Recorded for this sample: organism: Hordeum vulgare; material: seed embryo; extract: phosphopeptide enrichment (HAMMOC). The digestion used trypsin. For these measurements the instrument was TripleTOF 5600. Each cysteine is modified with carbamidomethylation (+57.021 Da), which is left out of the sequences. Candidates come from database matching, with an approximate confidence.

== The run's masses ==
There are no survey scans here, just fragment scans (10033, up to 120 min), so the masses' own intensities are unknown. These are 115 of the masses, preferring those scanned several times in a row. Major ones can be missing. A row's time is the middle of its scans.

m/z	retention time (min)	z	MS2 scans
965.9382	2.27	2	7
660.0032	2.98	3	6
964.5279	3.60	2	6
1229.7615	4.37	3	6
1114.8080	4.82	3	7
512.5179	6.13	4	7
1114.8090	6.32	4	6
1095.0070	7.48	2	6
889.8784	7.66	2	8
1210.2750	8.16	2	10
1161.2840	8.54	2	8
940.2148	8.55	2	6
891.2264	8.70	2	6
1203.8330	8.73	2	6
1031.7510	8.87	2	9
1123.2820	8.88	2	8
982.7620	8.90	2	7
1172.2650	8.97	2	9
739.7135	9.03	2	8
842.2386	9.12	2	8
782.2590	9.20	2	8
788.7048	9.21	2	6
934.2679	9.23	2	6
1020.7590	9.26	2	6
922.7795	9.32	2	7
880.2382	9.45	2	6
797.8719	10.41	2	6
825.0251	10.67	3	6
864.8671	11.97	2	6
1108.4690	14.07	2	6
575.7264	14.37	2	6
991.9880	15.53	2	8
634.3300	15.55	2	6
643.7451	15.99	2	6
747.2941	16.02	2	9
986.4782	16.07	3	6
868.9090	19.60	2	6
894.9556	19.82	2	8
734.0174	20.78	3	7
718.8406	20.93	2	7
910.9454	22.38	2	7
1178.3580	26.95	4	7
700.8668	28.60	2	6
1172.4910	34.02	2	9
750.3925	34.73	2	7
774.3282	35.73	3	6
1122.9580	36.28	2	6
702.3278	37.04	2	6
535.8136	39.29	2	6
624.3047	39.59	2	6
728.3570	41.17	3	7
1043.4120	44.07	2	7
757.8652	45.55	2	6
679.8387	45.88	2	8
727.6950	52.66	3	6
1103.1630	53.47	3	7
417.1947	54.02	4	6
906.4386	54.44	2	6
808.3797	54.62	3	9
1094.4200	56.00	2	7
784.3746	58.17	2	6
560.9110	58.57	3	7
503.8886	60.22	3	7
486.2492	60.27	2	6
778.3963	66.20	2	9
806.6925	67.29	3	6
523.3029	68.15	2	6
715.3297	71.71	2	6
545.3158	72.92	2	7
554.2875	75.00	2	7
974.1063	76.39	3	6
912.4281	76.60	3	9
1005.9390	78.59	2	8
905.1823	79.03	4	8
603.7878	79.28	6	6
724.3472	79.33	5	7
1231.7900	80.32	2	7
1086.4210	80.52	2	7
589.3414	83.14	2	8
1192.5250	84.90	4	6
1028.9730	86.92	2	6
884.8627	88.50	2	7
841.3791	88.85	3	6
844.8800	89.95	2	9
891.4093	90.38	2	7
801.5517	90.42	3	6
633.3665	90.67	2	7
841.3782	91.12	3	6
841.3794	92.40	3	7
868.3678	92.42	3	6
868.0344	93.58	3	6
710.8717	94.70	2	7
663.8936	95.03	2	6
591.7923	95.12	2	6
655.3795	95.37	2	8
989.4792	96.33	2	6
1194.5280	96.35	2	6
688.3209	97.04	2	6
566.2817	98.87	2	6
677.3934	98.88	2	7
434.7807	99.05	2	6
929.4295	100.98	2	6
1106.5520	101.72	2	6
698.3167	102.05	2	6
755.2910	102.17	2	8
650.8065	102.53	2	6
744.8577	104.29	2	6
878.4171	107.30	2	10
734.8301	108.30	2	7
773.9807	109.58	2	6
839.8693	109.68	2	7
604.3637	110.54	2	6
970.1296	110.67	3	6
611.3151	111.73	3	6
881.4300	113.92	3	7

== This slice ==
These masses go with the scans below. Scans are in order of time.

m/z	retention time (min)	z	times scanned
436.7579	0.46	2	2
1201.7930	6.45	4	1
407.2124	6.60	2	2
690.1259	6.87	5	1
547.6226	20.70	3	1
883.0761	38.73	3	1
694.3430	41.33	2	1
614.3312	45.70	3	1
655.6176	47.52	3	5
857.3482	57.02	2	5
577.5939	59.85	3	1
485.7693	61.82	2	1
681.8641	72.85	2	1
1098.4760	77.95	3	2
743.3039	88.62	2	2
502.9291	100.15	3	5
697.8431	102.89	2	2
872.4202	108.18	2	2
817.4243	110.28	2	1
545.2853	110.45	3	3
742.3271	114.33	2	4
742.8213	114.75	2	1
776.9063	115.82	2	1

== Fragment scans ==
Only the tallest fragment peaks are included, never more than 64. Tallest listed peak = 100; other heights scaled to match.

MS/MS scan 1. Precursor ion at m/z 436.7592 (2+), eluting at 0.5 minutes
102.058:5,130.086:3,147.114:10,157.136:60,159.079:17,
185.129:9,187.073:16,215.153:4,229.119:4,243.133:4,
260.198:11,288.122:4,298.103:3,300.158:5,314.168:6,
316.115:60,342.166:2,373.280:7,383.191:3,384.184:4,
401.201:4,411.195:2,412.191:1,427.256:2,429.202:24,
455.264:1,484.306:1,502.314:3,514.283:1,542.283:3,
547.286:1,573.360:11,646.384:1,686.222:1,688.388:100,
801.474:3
Annotated peaks:
y1 +K 147.114
y2 +I 260.198
y3 +L 373.280
y4 +E 502.314
y5 +A 573.360
y6 +D 688.388
y7 +I 801.474
b2 +AI 185.129
b3 +D 300.158
y1-NH3 130.086
y4-H2O 484.306
a2 157.136
DA-CO internal 159.079
DA internal 187.073
ID internal 229.119
EL internal 243.133
DAE-H2O internal 298.103
DAE internal 316.115
AELI internal 427.256
IDAE internal 429.202
Top candidate: AIDAELIK
Match probability: 99%

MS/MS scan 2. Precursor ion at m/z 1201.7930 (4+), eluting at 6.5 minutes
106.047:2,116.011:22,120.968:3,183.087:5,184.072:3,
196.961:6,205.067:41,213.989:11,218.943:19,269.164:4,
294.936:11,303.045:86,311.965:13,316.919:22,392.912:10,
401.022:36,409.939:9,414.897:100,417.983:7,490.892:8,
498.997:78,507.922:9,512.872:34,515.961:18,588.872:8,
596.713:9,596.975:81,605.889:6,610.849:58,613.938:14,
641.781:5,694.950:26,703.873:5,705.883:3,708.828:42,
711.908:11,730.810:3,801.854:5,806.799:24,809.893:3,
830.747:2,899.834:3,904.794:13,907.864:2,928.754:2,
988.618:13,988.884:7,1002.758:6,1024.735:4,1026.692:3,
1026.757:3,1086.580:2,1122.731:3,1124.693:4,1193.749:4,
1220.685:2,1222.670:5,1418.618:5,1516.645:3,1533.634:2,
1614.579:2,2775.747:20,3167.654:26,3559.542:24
Annotated peaks: none made
Top candidate: no peptide assigned

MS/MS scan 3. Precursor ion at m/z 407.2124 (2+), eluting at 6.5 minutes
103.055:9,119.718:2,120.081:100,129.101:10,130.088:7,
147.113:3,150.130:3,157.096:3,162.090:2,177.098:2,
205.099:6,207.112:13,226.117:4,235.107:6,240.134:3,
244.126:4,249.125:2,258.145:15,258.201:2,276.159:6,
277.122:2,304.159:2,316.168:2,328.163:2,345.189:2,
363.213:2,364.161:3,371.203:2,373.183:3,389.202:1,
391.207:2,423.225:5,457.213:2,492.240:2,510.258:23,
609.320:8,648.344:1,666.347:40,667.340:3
Annotated peaks:
y1 +K 147.113
y2 +E 276.159
y3 +F 423.225
y4 +S 510.258
y5 +V 609.320
y6 +G 666.347
b2 +FG 205.099
y1-NH3 130.088
y2-H2O 258.145
y4-H2O 492.240
y6-H2O 648.344
b4-H2O 373.183
GV internal 157.096
SF-CO internal 207.112
SF internal 235.107
Imm-F 120.081
Top candidate: FGVSFEK
Match probability: 99%

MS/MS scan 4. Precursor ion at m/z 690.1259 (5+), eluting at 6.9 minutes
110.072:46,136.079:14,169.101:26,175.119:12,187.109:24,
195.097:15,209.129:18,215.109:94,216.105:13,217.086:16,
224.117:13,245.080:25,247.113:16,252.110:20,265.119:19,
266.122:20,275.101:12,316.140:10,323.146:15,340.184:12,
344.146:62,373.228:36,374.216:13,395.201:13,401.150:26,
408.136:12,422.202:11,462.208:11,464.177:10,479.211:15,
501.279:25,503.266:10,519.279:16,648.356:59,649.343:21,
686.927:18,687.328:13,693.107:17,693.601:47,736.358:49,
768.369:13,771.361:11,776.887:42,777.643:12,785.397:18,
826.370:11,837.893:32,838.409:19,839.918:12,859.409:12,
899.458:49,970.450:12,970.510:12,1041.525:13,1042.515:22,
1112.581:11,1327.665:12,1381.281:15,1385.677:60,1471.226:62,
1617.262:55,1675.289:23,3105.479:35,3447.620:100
Annotated peaks:
y1 +R 175.119
y4 +QPT 501.279
y5 +F 648.356
y6 +H 785.397
y8 +GG 899.458
y10 +AA 1041.525
y11 +A 1112.581
y14 +GTG 1327.665
b3 +VDE 344.146
b28³⁺ 826.370
y6-NH3 768.369
a2 187.109
GHG internal 252.110
AGHG internal 323.146
EYGN internal 464.177
Imm-H 110.072
Imm-Y 136.079
Top candidate: VDEYGNPVAGHGVGTGMGAHGGVGTGAAAGGHFQPTR
Match probability: 90%

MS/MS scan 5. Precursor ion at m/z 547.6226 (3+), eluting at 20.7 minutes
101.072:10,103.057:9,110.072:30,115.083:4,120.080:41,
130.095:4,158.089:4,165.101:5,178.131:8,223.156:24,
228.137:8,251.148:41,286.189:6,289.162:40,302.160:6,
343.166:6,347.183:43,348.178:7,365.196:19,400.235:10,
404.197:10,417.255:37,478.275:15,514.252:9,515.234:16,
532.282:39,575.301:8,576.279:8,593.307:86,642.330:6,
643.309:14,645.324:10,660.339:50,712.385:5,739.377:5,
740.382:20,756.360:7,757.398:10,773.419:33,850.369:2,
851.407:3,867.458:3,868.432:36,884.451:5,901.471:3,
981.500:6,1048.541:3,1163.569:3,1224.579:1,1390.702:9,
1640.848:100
Annotated peaks:
y4 417.255
y5 +D 532.282
y6 +Q 660.339
y7 +L 773.419
y8 +Q 901.471
y9 +F 1048.541
y10 +D 1163.569
y12 +NL 1390.702
b2 +HL 251.148
b3 +N 365.196
b4 +L 478.275
b5 +D 593.307
b6 +F 740.382
b7 +Q 868.432
b8 +L 981.500
b10 +QD 1224.579
y2-NH3 286.189
y4-NH3 400.235
y6-H2O 642.330
y6-NH3 643.309
y8-NH3 884.451
b3-H2O 347.183
b5-H2O 575.301
b5-NH3 576.279
b7-NH3 851.407
b13-NH3²⁺ 739.377
a2 223.156
p 1640.848
Imm-Q 101.072
Imm-H 110.072
Imm-F 120.080
Top candidate: HLNLDFQLQDGGRK
Match probability: 99%

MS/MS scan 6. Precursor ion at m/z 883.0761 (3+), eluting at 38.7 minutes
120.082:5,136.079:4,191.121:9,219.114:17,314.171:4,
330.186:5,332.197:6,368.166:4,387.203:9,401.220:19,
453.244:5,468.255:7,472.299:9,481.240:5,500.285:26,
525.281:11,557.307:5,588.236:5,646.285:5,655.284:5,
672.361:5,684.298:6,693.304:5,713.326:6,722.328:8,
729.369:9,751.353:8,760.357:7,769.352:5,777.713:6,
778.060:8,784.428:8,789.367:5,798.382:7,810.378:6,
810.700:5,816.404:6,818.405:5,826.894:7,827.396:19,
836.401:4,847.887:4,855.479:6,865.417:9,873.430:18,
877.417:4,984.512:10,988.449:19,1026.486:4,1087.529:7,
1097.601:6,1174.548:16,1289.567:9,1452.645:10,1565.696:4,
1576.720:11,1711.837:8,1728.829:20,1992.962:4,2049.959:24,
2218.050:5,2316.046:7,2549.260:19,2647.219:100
Annotated peaks:
y4 468.255
y5 +G 525.281
y7 +GF 729.369
y8 +S 816.404
y9 +G 873.430
y10 +D 988.449
y11 +V 1087.529
y12 +S 1174.548
y13 +D 1289.567
y14 +Y 1452.645
y15 +L 1565.696
y16²⁺ +E 847.887
y19 +NLA 1992.962
y20 +G 2049.959
y22 +S[+79.9663]V 2316.046
y23³⁺ +L 810.378
b2 +AF 219.114
b3 +L 332.197
b6 +S[+79.9663]VG 655.284
y8-H2O 798.382
y22-H3PO4 2218.050
b4-H3PO4 401.220
b5-H3PO4 500.285
b6-H3PO4 557.307
b8-H3PO4 784.428
b9-H3PO4 855.479
b10-H3PO4 984.512
b11-H3PO4 1097.601
a2 191.121
p 2647.219
LAE internal 314.171
Imm-F 120.082
Top candidate: AFLS[+79.9663]VGNLAELYDSVDGSGFGPHSK
Match probability: 99%

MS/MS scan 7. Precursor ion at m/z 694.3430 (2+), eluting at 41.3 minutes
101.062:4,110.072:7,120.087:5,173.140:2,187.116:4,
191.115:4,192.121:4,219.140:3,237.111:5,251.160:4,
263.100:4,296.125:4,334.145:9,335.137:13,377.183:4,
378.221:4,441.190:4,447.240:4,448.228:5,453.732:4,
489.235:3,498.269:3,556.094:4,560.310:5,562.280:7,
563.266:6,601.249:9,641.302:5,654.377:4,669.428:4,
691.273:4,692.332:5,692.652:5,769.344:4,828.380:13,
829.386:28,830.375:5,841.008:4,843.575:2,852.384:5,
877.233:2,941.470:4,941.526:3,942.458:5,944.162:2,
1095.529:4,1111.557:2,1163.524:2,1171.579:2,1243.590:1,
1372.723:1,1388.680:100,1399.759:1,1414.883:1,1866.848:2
Annotated peaks:
y3 +CLR 448.228
y5 +GG 562.280
y7 +HE 828.380
y8 +L 941.470
b3 +AFD 334.145
b5 +LL 560.310
a2 191.115
Imm-H 110.072
Top candidate: AFDLLHEGGCLR
Match probability: 90%

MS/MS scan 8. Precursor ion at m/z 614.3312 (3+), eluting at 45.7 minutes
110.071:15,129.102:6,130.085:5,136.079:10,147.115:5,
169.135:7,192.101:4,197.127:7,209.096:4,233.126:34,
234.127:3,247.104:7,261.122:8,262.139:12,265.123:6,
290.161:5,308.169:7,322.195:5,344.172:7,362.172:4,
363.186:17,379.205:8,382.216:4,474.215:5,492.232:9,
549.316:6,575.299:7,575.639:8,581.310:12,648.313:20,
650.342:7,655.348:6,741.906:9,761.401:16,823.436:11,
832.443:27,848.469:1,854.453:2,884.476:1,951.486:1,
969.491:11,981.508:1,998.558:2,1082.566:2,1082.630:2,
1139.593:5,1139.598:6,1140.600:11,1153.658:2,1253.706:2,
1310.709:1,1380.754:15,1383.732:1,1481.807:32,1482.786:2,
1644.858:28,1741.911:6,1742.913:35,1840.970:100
Annotated peaks:
y1 +K 147.115
y2 +D 262.139
y3 +T 363.186
y4 +E 492.232
y6 +GV 648.313
y7 +I 761.401
y8 +A 832.443
y9 +H 969.491
y10 +L 1082.566
y11 +G 1139.598
y13²⁺ +GI 655.348
y14 +A 1380.754
y15 +T 1481.807
y16 +Y 1644.858
y17 +P 1741.911
y17³⁺ 581.310
b2 +VP 197.127
y1-H2O 129.102
y1-NH3 130.085
y4-H2O 474.215
y9-H2O 951.486
a2 169.135
p 1840.970
PY-CO internal 233.126
PY internal 261.122
GLH internal 308.169
PYT internal 362.172
GLHA internal 379.205
Imm-H 110.071
Imm-Y 136.079
Top candidate: VPYTAGIGLHAIGVETDK
Match probability: 99%

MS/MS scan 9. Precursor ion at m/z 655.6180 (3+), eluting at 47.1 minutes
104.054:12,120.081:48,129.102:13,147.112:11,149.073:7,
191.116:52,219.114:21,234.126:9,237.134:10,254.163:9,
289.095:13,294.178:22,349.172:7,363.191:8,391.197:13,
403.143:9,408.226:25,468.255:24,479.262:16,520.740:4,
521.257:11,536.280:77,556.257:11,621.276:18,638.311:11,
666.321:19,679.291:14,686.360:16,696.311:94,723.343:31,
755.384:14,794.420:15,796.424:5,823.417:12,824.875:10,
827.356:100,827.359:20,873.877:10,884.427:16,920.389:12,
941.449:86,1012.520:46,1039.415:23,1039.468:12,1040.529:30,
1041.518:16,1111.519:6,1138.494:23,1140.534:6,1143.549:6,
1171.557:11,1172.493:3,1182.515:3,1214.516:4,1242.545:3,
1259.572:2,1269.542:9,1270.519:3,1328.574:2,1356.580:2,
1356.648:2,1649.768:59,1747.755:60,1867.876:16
Annotated peaks:
y1 +K 147.112
y2 +F 294.178
y3 +N 408.226
y4 +A 479.262
y5 +G 536.280
y6 +C 696.311
y7 +M 827.356
y15²⁺ 873.877
b2 +AF 219.114
b6 686.360
b9 +S[+79.9663]EG 1039.415
b10 +V 1138.494
b11 +M 1269.542
y1-H2O 129.102
y3-NH3 391.197
y6-NH3 679.291
y15-H3PO4²⁺ 824.875
b7-H3PO4 755.384
b8-H3PO4 884.427
b9-H3PO4 941.449
b10-H3PO4 1040.529
b11-H3PO4 1171.557
a2 191.116
PR internal 254.163
CGA internal 289.095
PRVD internal 468.255
Imm-M 104.054
Imm-F 120.081
Top candidate: AFPRVDS[+79.9663]EGVMCGANFK
Match probability: 99%

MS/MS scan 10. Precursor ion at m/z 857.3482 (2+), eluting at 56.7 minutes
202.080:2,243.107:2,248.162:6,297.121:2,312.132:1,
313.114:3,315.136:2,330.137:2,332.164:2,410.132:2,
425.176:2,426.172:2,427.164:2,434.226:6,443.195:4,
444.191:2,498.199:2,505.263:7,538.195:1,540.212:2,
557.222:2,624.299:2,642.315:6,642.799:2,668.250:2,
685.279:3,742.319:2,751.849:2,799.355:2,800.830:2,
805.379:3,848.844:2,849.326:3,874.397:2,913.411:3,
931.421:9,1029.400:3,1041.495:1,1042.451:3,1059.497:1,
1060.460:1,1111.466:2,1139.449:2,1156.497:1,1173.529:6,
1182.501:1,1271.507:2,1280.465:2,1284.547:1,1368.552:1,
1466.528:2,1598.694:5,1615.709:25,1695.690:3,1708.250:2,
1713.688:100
Annotated peaks:
y2 +TK 248.162
y4 +GE 434.226
y5 +A 505.263
y6 +H 642.315
y7 +Y 805.379
y9 +GS[+79.9663] 1029.400
y11 +NQ 1271.507
y14²⁺ +SNQ 800.830
b3 +[+42.0106]-ASN 315.136
b4 +Q 443.195
b5 +N 557.222
b6 +Q 685.279
b7 +G 742.319
b11 1280.465
b13 +GE 1466.528
y6-H2O 624.299
y8-H3PO4 874.397
y9-H3PO4 931.421
y10-H3PO4 1059.497
y10-H2O 1139.449
y11-H3PO4 1173.529
y14-H3PO4²⁺ 751.849
b3-H2O 297.121
b4-H2O 425.176
b5-NH3 540.212
b10-H3PO4 1111.466
b11-H3PO4 1182.501
b13-H3PO4 1368.552
p-NH3²⁺ 848.844
p 1713.688
Top candidate: [+42.0106]-ASNQNQGS[+79.9663]YHAGETK
Match probability: 99%

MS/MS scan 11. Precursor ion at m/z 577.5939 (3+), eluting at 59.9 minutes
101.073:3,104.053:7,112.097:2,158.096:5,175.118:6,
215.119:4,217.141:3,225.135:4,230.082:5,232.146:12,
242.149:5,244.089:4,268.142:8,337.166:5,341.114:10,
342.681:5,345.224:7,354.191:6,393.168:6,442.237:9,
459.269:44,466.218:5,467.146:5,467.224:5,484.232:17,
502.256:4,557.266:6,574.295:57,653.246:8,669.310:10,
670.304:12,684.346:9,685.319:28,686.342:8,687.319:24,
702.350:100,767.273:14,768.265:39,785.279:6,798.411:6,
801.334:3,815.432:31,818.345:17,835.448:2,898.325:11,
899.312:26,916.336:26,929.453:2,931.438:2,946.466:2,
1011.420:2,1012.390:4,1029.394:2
Annotated peaks:
y1 +R 175.118
y3 +LG 345.224
y4 +N 459.269
y5 +D 574.295
y6 +Q 702.350
y7 +L 815.432
y8 +M 946.466
b7 916.336
y4-NH3 442.237
y5-NH3 557.266
y6-H2O 684.346
y6-NH3 685.319
y7-NH3 798.411
y8-NH3 929.453
b2-NH3 268.142
b3-H3PO4 354.191
b5-NH3 653.246
b6-H3PO4 687.319
b6-NH3 768.265
b7-H2O 898.325
b7-NH3 899.312
b8-H3PO4 931.438
b8-H2O 1011.420
b8-NH3 1012.390
b8-H3PO4²⁺ 466.218
LQ internal 242.149
Imm-M 104.053
Top candidate: QRS[+79.9663]FADMLQDNLGR
Match probability: 99%

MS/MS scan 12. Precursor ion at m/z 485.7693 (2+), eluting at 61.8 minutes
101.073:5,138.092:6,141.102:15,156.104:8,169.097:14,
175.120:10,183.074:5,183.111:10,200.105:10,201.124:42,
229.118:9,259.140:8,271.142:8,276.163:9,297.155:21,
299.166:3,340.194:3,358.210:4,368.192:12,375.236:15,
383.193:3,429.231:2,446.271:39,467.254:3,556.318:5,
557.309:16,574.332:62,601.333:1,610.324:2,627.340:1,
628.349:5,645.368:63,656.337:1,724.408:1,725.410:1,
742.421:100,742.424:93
Annotated peaks:
y1 +R 175.120
y2 +T 276.163
y3 +V 375.236
y4 +A 446.271
y5 +Q 574.332
y6 +A 645.368
y7 +P 742.421
b2 +EV 229.118
y2-NH3 259.140
y3-NH3 358.210
y5-H2O 556.318
y5-NH3 557.309
y6-NH3 628.349
y7-H2O 724.408
a2 201.124
PA-CO internal 141.102
PA internal 169.097
AQ internal 200.105
AQA internal 271.142
PAQ internal 297.155
PAQA internal 368.192
Top candidate: EVPAQAVTR
Match probability: 99%

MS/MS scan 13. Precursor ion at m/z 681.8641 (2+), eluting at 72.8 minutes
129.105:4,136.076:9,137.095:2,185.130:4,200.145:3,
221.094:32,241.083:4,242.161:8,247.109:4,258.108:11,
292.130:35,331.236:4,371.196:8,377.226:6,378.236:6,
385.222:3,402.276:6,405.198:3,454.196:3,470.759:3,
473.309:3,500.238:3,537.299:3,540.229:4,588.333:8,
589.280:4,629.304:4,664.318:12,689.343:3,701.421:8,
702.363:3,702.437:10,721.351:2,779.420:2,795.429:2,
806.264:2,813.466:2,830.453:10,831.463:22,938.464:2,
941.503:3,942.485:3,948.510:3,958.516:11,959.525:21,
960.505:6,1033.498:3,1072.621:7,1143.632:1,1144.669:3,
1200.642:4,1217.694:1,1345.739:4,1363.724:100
Annotated peaks:
y3 +IAK 331.236
y4 +A 402.276
y5 +A 473.309
y6 +D 588.333
y7 +I 701.421
y8 +E 830.453
y9 +Q 958.516
b2 +YG 221.094
b3 +A 292.130
y9-NH3 941.503
y9-H2O²⁺ 470.759
DAA internal 258.108
LQE internal 371.196
Imm-Y 136.076
Top candidate: YGALQEIDAAIAK
Match probability: 99%

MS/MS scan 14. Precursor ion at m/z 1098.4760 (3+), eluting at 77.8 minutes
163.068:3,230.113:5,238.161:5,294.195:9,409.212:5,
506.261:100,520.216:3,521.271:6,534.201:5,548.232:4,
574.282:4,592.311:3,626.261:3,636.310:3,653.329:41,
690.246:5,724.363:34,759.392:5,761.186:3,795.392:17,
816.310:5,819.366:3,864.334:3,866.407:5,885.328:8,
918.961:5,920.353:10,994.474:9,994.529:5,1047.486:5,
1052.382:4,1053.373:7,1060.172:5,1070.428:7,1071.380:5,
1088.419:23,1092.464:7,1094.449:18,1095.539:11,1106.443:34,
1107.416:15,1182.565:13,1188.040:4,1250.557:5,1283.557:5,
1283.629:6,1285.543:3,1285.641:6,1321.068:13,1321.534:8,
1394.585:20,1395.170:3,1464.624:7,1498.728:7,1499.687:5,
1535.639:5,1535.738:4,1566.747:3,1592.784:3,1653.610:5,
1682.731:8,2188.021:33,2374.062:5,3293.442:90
Annotated peaks:
y3 +DFK 409.212
y4 +P 506.261
y5 +F 653.329
y6 +A 724.363
y7 +A 795.392
y10 +TQA 1095.539
y11 +S 1182.565
y12 +T 1283.629
y14 +SQ 1498.728
y18²⁺ 918.961
y21 +PSS[+79.9663] 2188.021
y22 +W 2374.062
b5 534.201
b9 920.353
b10 +W 1106.443
y5-NH3 636.310
b8-NH3 816.310
b10-H2O 1088.419
p-H2O³⁺ 1092.464
p 3293.442
QT internal 230.113
Top candidate: SSTEEANNSWPSS[+79.9663]PVAASQTSTQAAAFPDFK
Match probability: 70%
Runners-up: SSTEEANNSWPS[+79.9663]SPVAASQTSTQAAAFPDFK (15%)
These differ only in where the modification sits.

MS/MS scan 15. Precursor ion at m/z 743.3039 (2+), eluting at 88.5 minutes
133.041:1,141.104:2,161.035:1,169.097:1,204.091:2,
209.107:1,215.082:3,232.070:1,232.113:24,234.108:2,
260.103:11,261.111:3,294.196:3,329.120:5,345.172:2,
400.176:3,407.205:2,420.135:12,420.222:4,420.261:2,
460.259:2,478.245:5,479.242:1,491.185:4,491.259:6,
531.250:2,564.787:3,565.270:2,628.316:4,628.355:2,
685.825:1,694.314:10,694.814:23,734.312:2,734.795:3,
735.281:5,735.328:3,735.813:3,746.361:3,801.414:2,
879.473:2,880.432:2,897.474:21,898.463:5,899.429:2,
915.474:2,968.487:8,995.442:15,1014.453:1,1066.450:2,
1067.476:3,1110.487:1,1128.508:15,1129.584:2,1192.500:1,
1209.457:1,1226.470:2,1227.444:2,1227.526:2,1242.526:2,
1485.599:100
Annotated peaks:
y9 995.442
b2 +CV 260.103
b3 +C 420.135
y4-H3PO4 420.222
y5-H3PO4 491.259
y6-H3PO4 628.316
y9-H3PO4 897.474
y10-H3PO4 968.487
y11-H3PO4 1128.508
y11-NH3 1209.457
a1 133.041
a2 232.113
p-H3PO4²⁺ 694.314
p-H2O²⁺ 734.312
p-NH3²⁺ 734.795
p 1485.599
PATH internal 407.205
Top candidate: CVCAPATHAGS[+79.9663]FK
Match probability: 95%

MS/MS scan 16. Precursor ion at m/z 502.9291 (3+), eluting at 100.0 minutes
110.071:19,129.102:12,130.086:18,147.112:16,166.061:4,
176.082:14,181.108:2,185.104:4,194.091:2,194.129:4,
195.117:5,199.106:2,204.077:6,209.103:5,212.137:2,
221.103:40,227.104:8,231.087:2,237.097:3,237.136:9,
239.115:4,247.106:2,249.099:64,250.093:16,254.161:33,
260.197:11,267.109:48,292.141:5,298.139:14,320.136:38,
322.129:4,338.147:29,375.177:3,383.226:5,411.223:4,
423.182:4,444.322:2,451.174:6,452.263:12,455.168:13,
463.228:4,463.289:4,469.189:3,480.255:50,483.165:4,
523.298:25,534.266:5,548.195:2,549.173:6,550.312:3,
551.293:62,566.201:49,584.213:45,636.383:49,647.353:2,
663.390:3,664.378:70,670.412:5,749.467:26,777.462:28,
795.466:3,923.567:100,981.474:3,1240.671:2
Annotated peaks:
y1 +K 147.112
y2 +I 260.197
y4 +AI 444.322
y6 +PE 670.412
y8 +PR 923.567
y11 +AMD 1240.671
b2 +EH 267.109
b3 +A 338.147
b4 +M 469.189
b5 +D 584.213
y1-H2O 129.102
y1-NH3 130.086
b2-H2O 249.099
b3-H2O 320.136
b4-H2O 451.174
b5-H2O 566.201
a2 239.115
HA-CO internal 181.108
PE-CO internal 199.106
HA internal 209.103
PE internal 227.104
PR internal 254.161
PEA internal 298.139
PEAI internal 411.223
HAMD internal 455.168
PRPE internal 480.255
PRPEA internal 551.293
PRPEAI internal 664.378
Imm-H 110.071
Top candidate: EHAMDPRPEAIIK
Match probability: 99%

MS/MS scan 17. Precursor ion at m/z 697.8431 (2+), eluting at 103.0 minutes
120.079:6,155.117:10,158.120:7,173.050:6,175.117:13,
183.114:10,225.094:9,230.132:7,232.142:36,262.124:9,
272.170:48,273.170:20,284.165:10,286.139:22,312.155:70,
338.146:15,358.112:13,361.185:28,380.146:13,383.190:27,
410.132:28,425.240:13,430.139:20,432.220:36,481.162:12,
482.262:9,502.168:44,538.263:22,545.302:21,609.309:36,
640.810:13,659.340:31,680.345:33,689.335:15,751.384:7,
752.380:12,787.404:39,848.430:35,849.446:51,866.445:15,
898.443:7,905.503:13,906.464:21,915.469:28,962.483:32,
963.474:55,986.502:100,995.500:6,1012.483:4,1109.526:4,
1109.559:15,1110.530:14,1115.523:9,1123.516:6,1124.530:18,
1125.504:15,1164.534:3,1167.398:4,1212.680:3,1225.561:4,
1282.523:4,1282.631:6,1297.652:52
Annotated peaks:
y1 +R 175.117
y2 +P 272.170
y4 +HE 538.263
y5 +A 609.309
y6 +A 680.345
y7 +A 751.384
y8 +P 848.430
y10 +GG 962.483
y11 +F 1109.559
b3 +LGD 286.139
b12 1123.516
p-NH3²⁺ 689.335
AHE internal 338.146
Imm-F 120.079
Top candidate: LGDFGGPAAAHEPR
Match probability: 99%

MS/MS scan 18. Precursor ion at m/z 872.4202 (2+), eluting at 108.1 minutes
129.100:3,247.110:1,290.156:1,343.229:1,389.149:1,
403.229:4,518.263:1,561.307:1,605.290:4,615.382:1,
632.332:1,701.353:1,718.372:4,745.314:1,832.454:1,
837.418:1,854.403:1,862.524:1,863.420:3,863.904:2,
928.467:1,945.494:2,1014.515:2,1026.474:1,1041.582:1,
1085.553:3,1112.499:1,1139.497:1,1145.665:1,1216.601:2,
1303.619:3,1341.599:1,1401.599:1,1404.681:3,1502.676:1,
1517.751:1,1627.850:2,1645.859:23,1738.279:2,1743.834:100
Annotated peaks:
y3 +LDR 403.229
y4 +D 518.263
y5 +S 605.290
y6 +I 718.372
y8 +NI 945.494
y9 +S[+79.9663] 1112.499
y12 +SMA 1401.599
y13 +T 1502.676
b3 +KLT 343.229
b5 +SM 561.307
b6 +A 632.332
b9 +S[+79.9663]NI 1026.474
b12 +ISD 1341.599
y8-NH3 928.467
y9-H3PO4 1014.515
y10-H3PO4 1085.553
y11-H3PO4 1216.601
y12-H3PO4 1303.619
y13-H3PO4 1404.681
y14-H3PO4 1517.751
b7-H3PO4 701.353
b10-H3PO4 1041.582
p-H2O²⁺ 863.420
p-NH3²⁺ 863.904
p 1743.834
Top candidate: KLTSMAS[+79.9663]NIISDLDR
Match probability: 99%

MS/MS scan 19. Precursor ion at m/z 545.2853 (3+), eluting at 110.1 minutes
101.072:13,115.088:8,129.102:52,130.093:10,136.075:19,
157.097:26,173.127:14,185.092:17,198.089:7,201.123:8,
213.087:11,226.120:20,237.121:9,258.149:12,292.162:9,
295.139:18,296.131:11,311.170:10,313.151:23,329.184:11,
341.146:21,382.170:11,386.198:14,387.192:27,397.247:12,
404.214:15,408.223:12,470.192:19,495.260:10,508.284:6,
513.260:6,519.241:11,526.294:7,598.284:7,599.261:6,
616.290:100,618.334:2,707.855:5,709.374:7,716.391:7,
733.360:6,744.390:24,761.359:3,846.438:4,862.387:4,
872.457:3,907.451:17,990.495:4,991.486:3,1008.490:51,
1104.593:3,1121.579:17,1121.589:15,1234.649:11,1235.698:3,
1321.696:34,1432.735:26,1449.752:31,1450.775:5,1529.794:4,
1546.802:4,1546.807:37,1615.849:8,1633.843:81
Annotated peaks:
y3 +QEK 404.214
y4 +D 519.241
y5 +P 616.290
y6 +K 744.390
y7 +Y 907.451
y8 +T 1008.490
y9 +I 1121.579
y10 +I 1234.649
y11 +S 1321.696
y12 +Q 1449.752
y13 +P 1546.807
b2 +SP 185.092
b3 +Q 313.151
b5 +SI 513.260
y1-H2O 129.102
y2-H2O 258.149
y3-H2O 386.198
y3-NH3 387.192
y5-H2O 598.284
y5-NH3 599.261
y8-H2O 990.495
y8-NH3 991.486
y12-NH3 1432.735
y13-NH3 1529.794
b3-H2O 295.139
b4-H2O 382.170
b5-H2O 495.260
b7-H2O 709.374
b8-H2O 872.457
a2 157.097
p 1633.843
SI-CO internal 173.127
SI internal 201.123
PD internal 213.087
PQ internal 226.120
QSI-H2O internal 311.170
QSI internal 329.184
PDQ internal 341.146
Imm-Q 101.072
Imm-Y 136.075
Top candidate: SPQSIITYKPDQEK
Match probability: 99%

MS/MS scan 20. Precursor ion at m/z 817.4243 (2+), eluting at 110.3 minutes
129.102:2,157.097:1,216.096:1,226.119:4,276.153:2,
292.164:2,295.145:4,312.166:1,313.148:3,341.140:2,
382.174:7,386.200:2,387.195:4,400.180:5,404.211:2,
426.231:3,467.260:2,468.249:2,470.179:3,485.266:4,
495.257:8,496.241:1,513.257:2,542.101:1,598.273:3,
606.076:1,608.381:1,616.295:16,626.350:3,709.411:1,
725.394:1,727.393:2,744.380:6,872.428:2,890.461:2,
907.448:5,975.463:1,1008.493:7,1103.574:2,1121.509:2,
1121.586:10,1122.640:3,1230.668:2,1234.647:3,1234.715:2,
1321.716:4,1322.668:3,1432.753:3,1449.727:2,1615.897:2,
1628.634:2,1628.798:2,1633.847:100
The same neutral mass as scan 19, at another charge and at about the same time. Recurring here: that scan's y5, y6, y7, y8, y9, y10, y11 and y12.
Annotated peaks:
y2 +EK 276.153
y3 +Q 404.211
y5 +PD 616.295
y6 +K 744.380
y7 +Y 907.448
y8 +T 1008.493
y9 +I 1121.586
y10 +I 1234.647
y11 +S 1321.716
y12 +Q 1449.727
y12²⁺ 725.394
b3 +SPQ 313.148
b4 +S 400.180
b5 +I 513.257
b6 +I 626.350
b7 +T 727.393
b8 +Y 890.461
y1-H2O 129.102
y3-H2O 386.200
y5-H2O 598.273
y9-H2O 1103.574
y12-NH3 1432.753
b3-H2O 295.145
b4-H2O 382.174
b5-H2O 495.257
b5-NH3 496.241
b8-H2O 872.428
a2 157.097
a5 485.266
PQSI internal 426.231
Top candidate: SPQSIITYKPDQEK
Match probability: 99%

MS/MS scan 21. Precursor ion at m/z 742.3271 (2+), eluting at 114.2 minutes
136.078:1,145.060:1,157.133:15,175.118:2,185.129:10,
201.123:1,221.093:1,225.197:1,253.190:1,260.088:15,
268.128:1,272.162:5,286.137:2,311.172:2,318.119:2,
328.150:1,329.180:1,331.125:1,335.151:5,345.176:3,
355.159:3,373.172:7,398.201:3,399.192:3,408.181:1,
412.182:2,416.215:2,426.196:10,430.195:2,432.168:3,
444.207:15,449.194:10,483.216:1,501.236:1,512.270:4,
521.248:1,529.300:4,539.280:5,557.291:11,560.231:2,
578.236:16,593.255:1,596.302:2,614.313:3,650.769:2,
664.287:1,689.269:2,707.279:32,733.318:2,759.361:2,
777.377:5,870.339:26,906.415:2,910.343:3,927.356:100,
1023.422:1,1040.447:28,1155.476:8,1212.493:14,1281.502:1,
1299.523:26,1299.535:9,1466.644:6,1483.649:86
Annotated peaks:
y1 +R 175.118
y2 +C 335.151
y3 +N 449.194
y4 +E 578.236
y5 +E 707.279
y6 +Y 870.339
y7 +G 927.356
y8 +L 1040.447
y9 +D 1155.476
y10 +G 1212.493
y11 +S 1299.523
b2 +AL 185.129
b3 +S 272.162
b4 +G 329.180
b5 +D 444.207
b6 +L 557.291
b7 +G 614.313
b8 +Y 777.377
b9 +E 906.415
y2-NH3 318.119
y3-NH3 432.168
y4-H2O 560.231
y5-H2O 689.269
y7-NH3 910.343
y8-NH3 1023.422
y11-H2O 1281.502
b4-H2O 311.172
b5-H2O 426.196
b6-H2O 539.280
b7-H2O 596.302
b8-H2O 759.361
a2 157.133
a5 416.215
a6 529.300
p-H2O²⁺ 733.318
p 1483.649
SG internal 145.060
LS internal 201.123
GY internal 221.093
SGD internal 260.088
GDL internal 286.137
LSGD internal 373.172
Imm-Y 136.078
Top candidate: ALSGDLGYEENCR
Match probability: 99%

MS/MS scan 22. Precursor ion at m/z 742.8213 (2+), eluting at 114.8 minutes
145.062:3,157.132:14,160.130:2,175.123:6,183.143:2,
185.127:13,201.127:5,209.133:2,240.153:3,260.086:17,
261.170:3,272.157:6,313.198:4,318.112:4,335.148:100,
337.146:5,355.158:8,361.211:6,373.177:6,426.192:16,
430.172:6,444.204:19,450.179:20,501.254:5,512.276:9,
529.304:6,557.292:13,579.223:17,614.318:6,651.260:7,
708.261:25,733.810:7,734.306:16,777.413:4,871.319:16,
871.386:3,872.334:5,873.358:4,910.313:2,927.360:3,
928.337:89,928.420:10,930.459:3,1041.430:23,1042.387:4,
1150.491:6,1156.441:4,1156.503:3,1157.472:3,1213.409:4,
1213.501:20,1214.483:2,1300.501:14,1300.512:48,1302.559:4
Relative to scan 21, the neutral mass is about 0.99 Da heavier. Shared peaks include that scan's b2, b3, b5, b6, b7 and y2. Shifted by that mass: that scan's y3 to 450.179, y4 to 579.223, y5 to 708.261, y6 to 871.319, y7 to 928.337.
Annotated peaks:
y2 +CR 335.148
y3 +N[+0.9840] 450.179
y4 +E 579.223
y5 +E 708.261
y6 +Y 871.319
y7 +G 928.337
y8 +L 1041.430
y9 +D 1156.441
y10 +G 1213.501
y11 +S 1300.512
b2 +AL 185.127
b3 +S 272.157
b5 +GD 444.204
b6 +L 557.292
b7 +G 614.318
b11 1150.491
b5-H2O 426.192
a2 157.132
p-H2O²⁺ 733.810
p-NH3²⁺ 734.306
SG internal 145.062
SGD internal 260.086
Top candidate: ALSGDLGYEEN[+0.9840]CR
Match probability: 99%

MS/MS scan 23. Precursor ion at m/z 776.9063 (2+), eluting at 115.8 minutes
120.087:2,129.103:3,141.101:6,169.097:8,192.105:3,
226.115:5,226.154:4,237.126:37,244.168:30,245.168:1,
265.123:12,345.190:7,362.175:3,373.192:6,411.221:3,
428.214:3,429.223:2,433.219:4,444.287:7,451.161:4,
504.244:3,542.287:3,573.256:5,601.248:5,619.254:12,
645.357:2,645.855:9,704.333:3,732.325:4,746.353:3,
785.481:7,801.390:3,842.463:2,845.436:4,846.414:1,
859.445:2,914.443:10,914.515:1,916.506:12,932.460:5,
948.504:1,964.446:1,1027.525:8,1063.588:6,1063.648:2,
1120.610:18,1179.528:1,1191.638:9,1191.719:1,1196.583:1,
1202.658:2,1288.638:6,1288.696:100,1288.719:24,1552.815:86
Annotated peaks:
y2 +PK 244.168
y4 +SI 444.287
y7 +DII 785.481
y8 +M 916.506
y9 +F 1063.588
y10 +G 1120.610
y11 +A 1191.638
y12 +P 1288.696
b2 +TY 265.123
b3 +P 362.175
b4 +A 433.219
b11 1196.583
y1-H2O 129.103
a2 237.126
p 1552.815
PA-CO internal 141.101
PA internal 169.097
PAGF internal 373.192
PAGFMD internal 619.254
Top candidate: TYPAGFMDIISIPK
Match probability: 99%

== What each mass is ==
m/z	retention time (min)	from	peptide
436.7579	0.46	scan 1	AIDAELIK
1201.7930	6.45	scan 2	unknown
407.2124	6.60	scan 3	FGVSFEK
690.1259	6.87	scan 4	VDEYGNPVAGHGVGTGMGAHGGVGTGAAAGGHFQPTR
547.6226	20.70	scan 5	HLNLDFQLQDGGRK
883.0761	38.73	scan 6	AFLS[+79.9663]VGNLAELYDSVDGSGFGPHSK
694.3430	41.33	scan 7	AFDLLHEGGCLR
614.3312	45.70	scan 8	VPYTAGIGLHAIGVETDK
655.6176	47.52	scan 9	AFPRVDS[+79.9663]EGVMCGANFK
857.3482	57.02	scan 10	[+42.0106]-ASNQNQGS[+79.9663]YHAGETK
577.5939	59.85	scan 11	QRS[+79.9663]FADMLQDNLGR
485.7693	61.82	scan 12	EVPAQAVTR
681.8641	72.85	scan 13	YGALQEIDAAIAK
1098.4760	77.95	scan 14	SSTEEANNSWPSS[+79.9663]PVAASQTSTQAAAFPDFK (site uncertain)
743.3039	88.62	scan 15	CVCAPATHAGS[+79.9663]FK
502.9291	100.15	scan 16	EHAMDPRPEAIIK
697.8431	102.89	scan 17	LGDFGGPAAAHEPR
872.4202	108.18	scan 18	KLTSMAS[+79.9663]NIISDLDR
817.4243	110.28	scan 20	SPQSIITYKPDQEK
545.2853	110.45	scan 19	SPQSIITYKPDQEK
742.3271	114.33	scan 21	ALSGDLGYEENCR
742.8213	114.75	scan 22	ALSGDLGYEEN[+0.9840]CR
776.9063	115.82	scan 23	TYPAGFMDIISIPK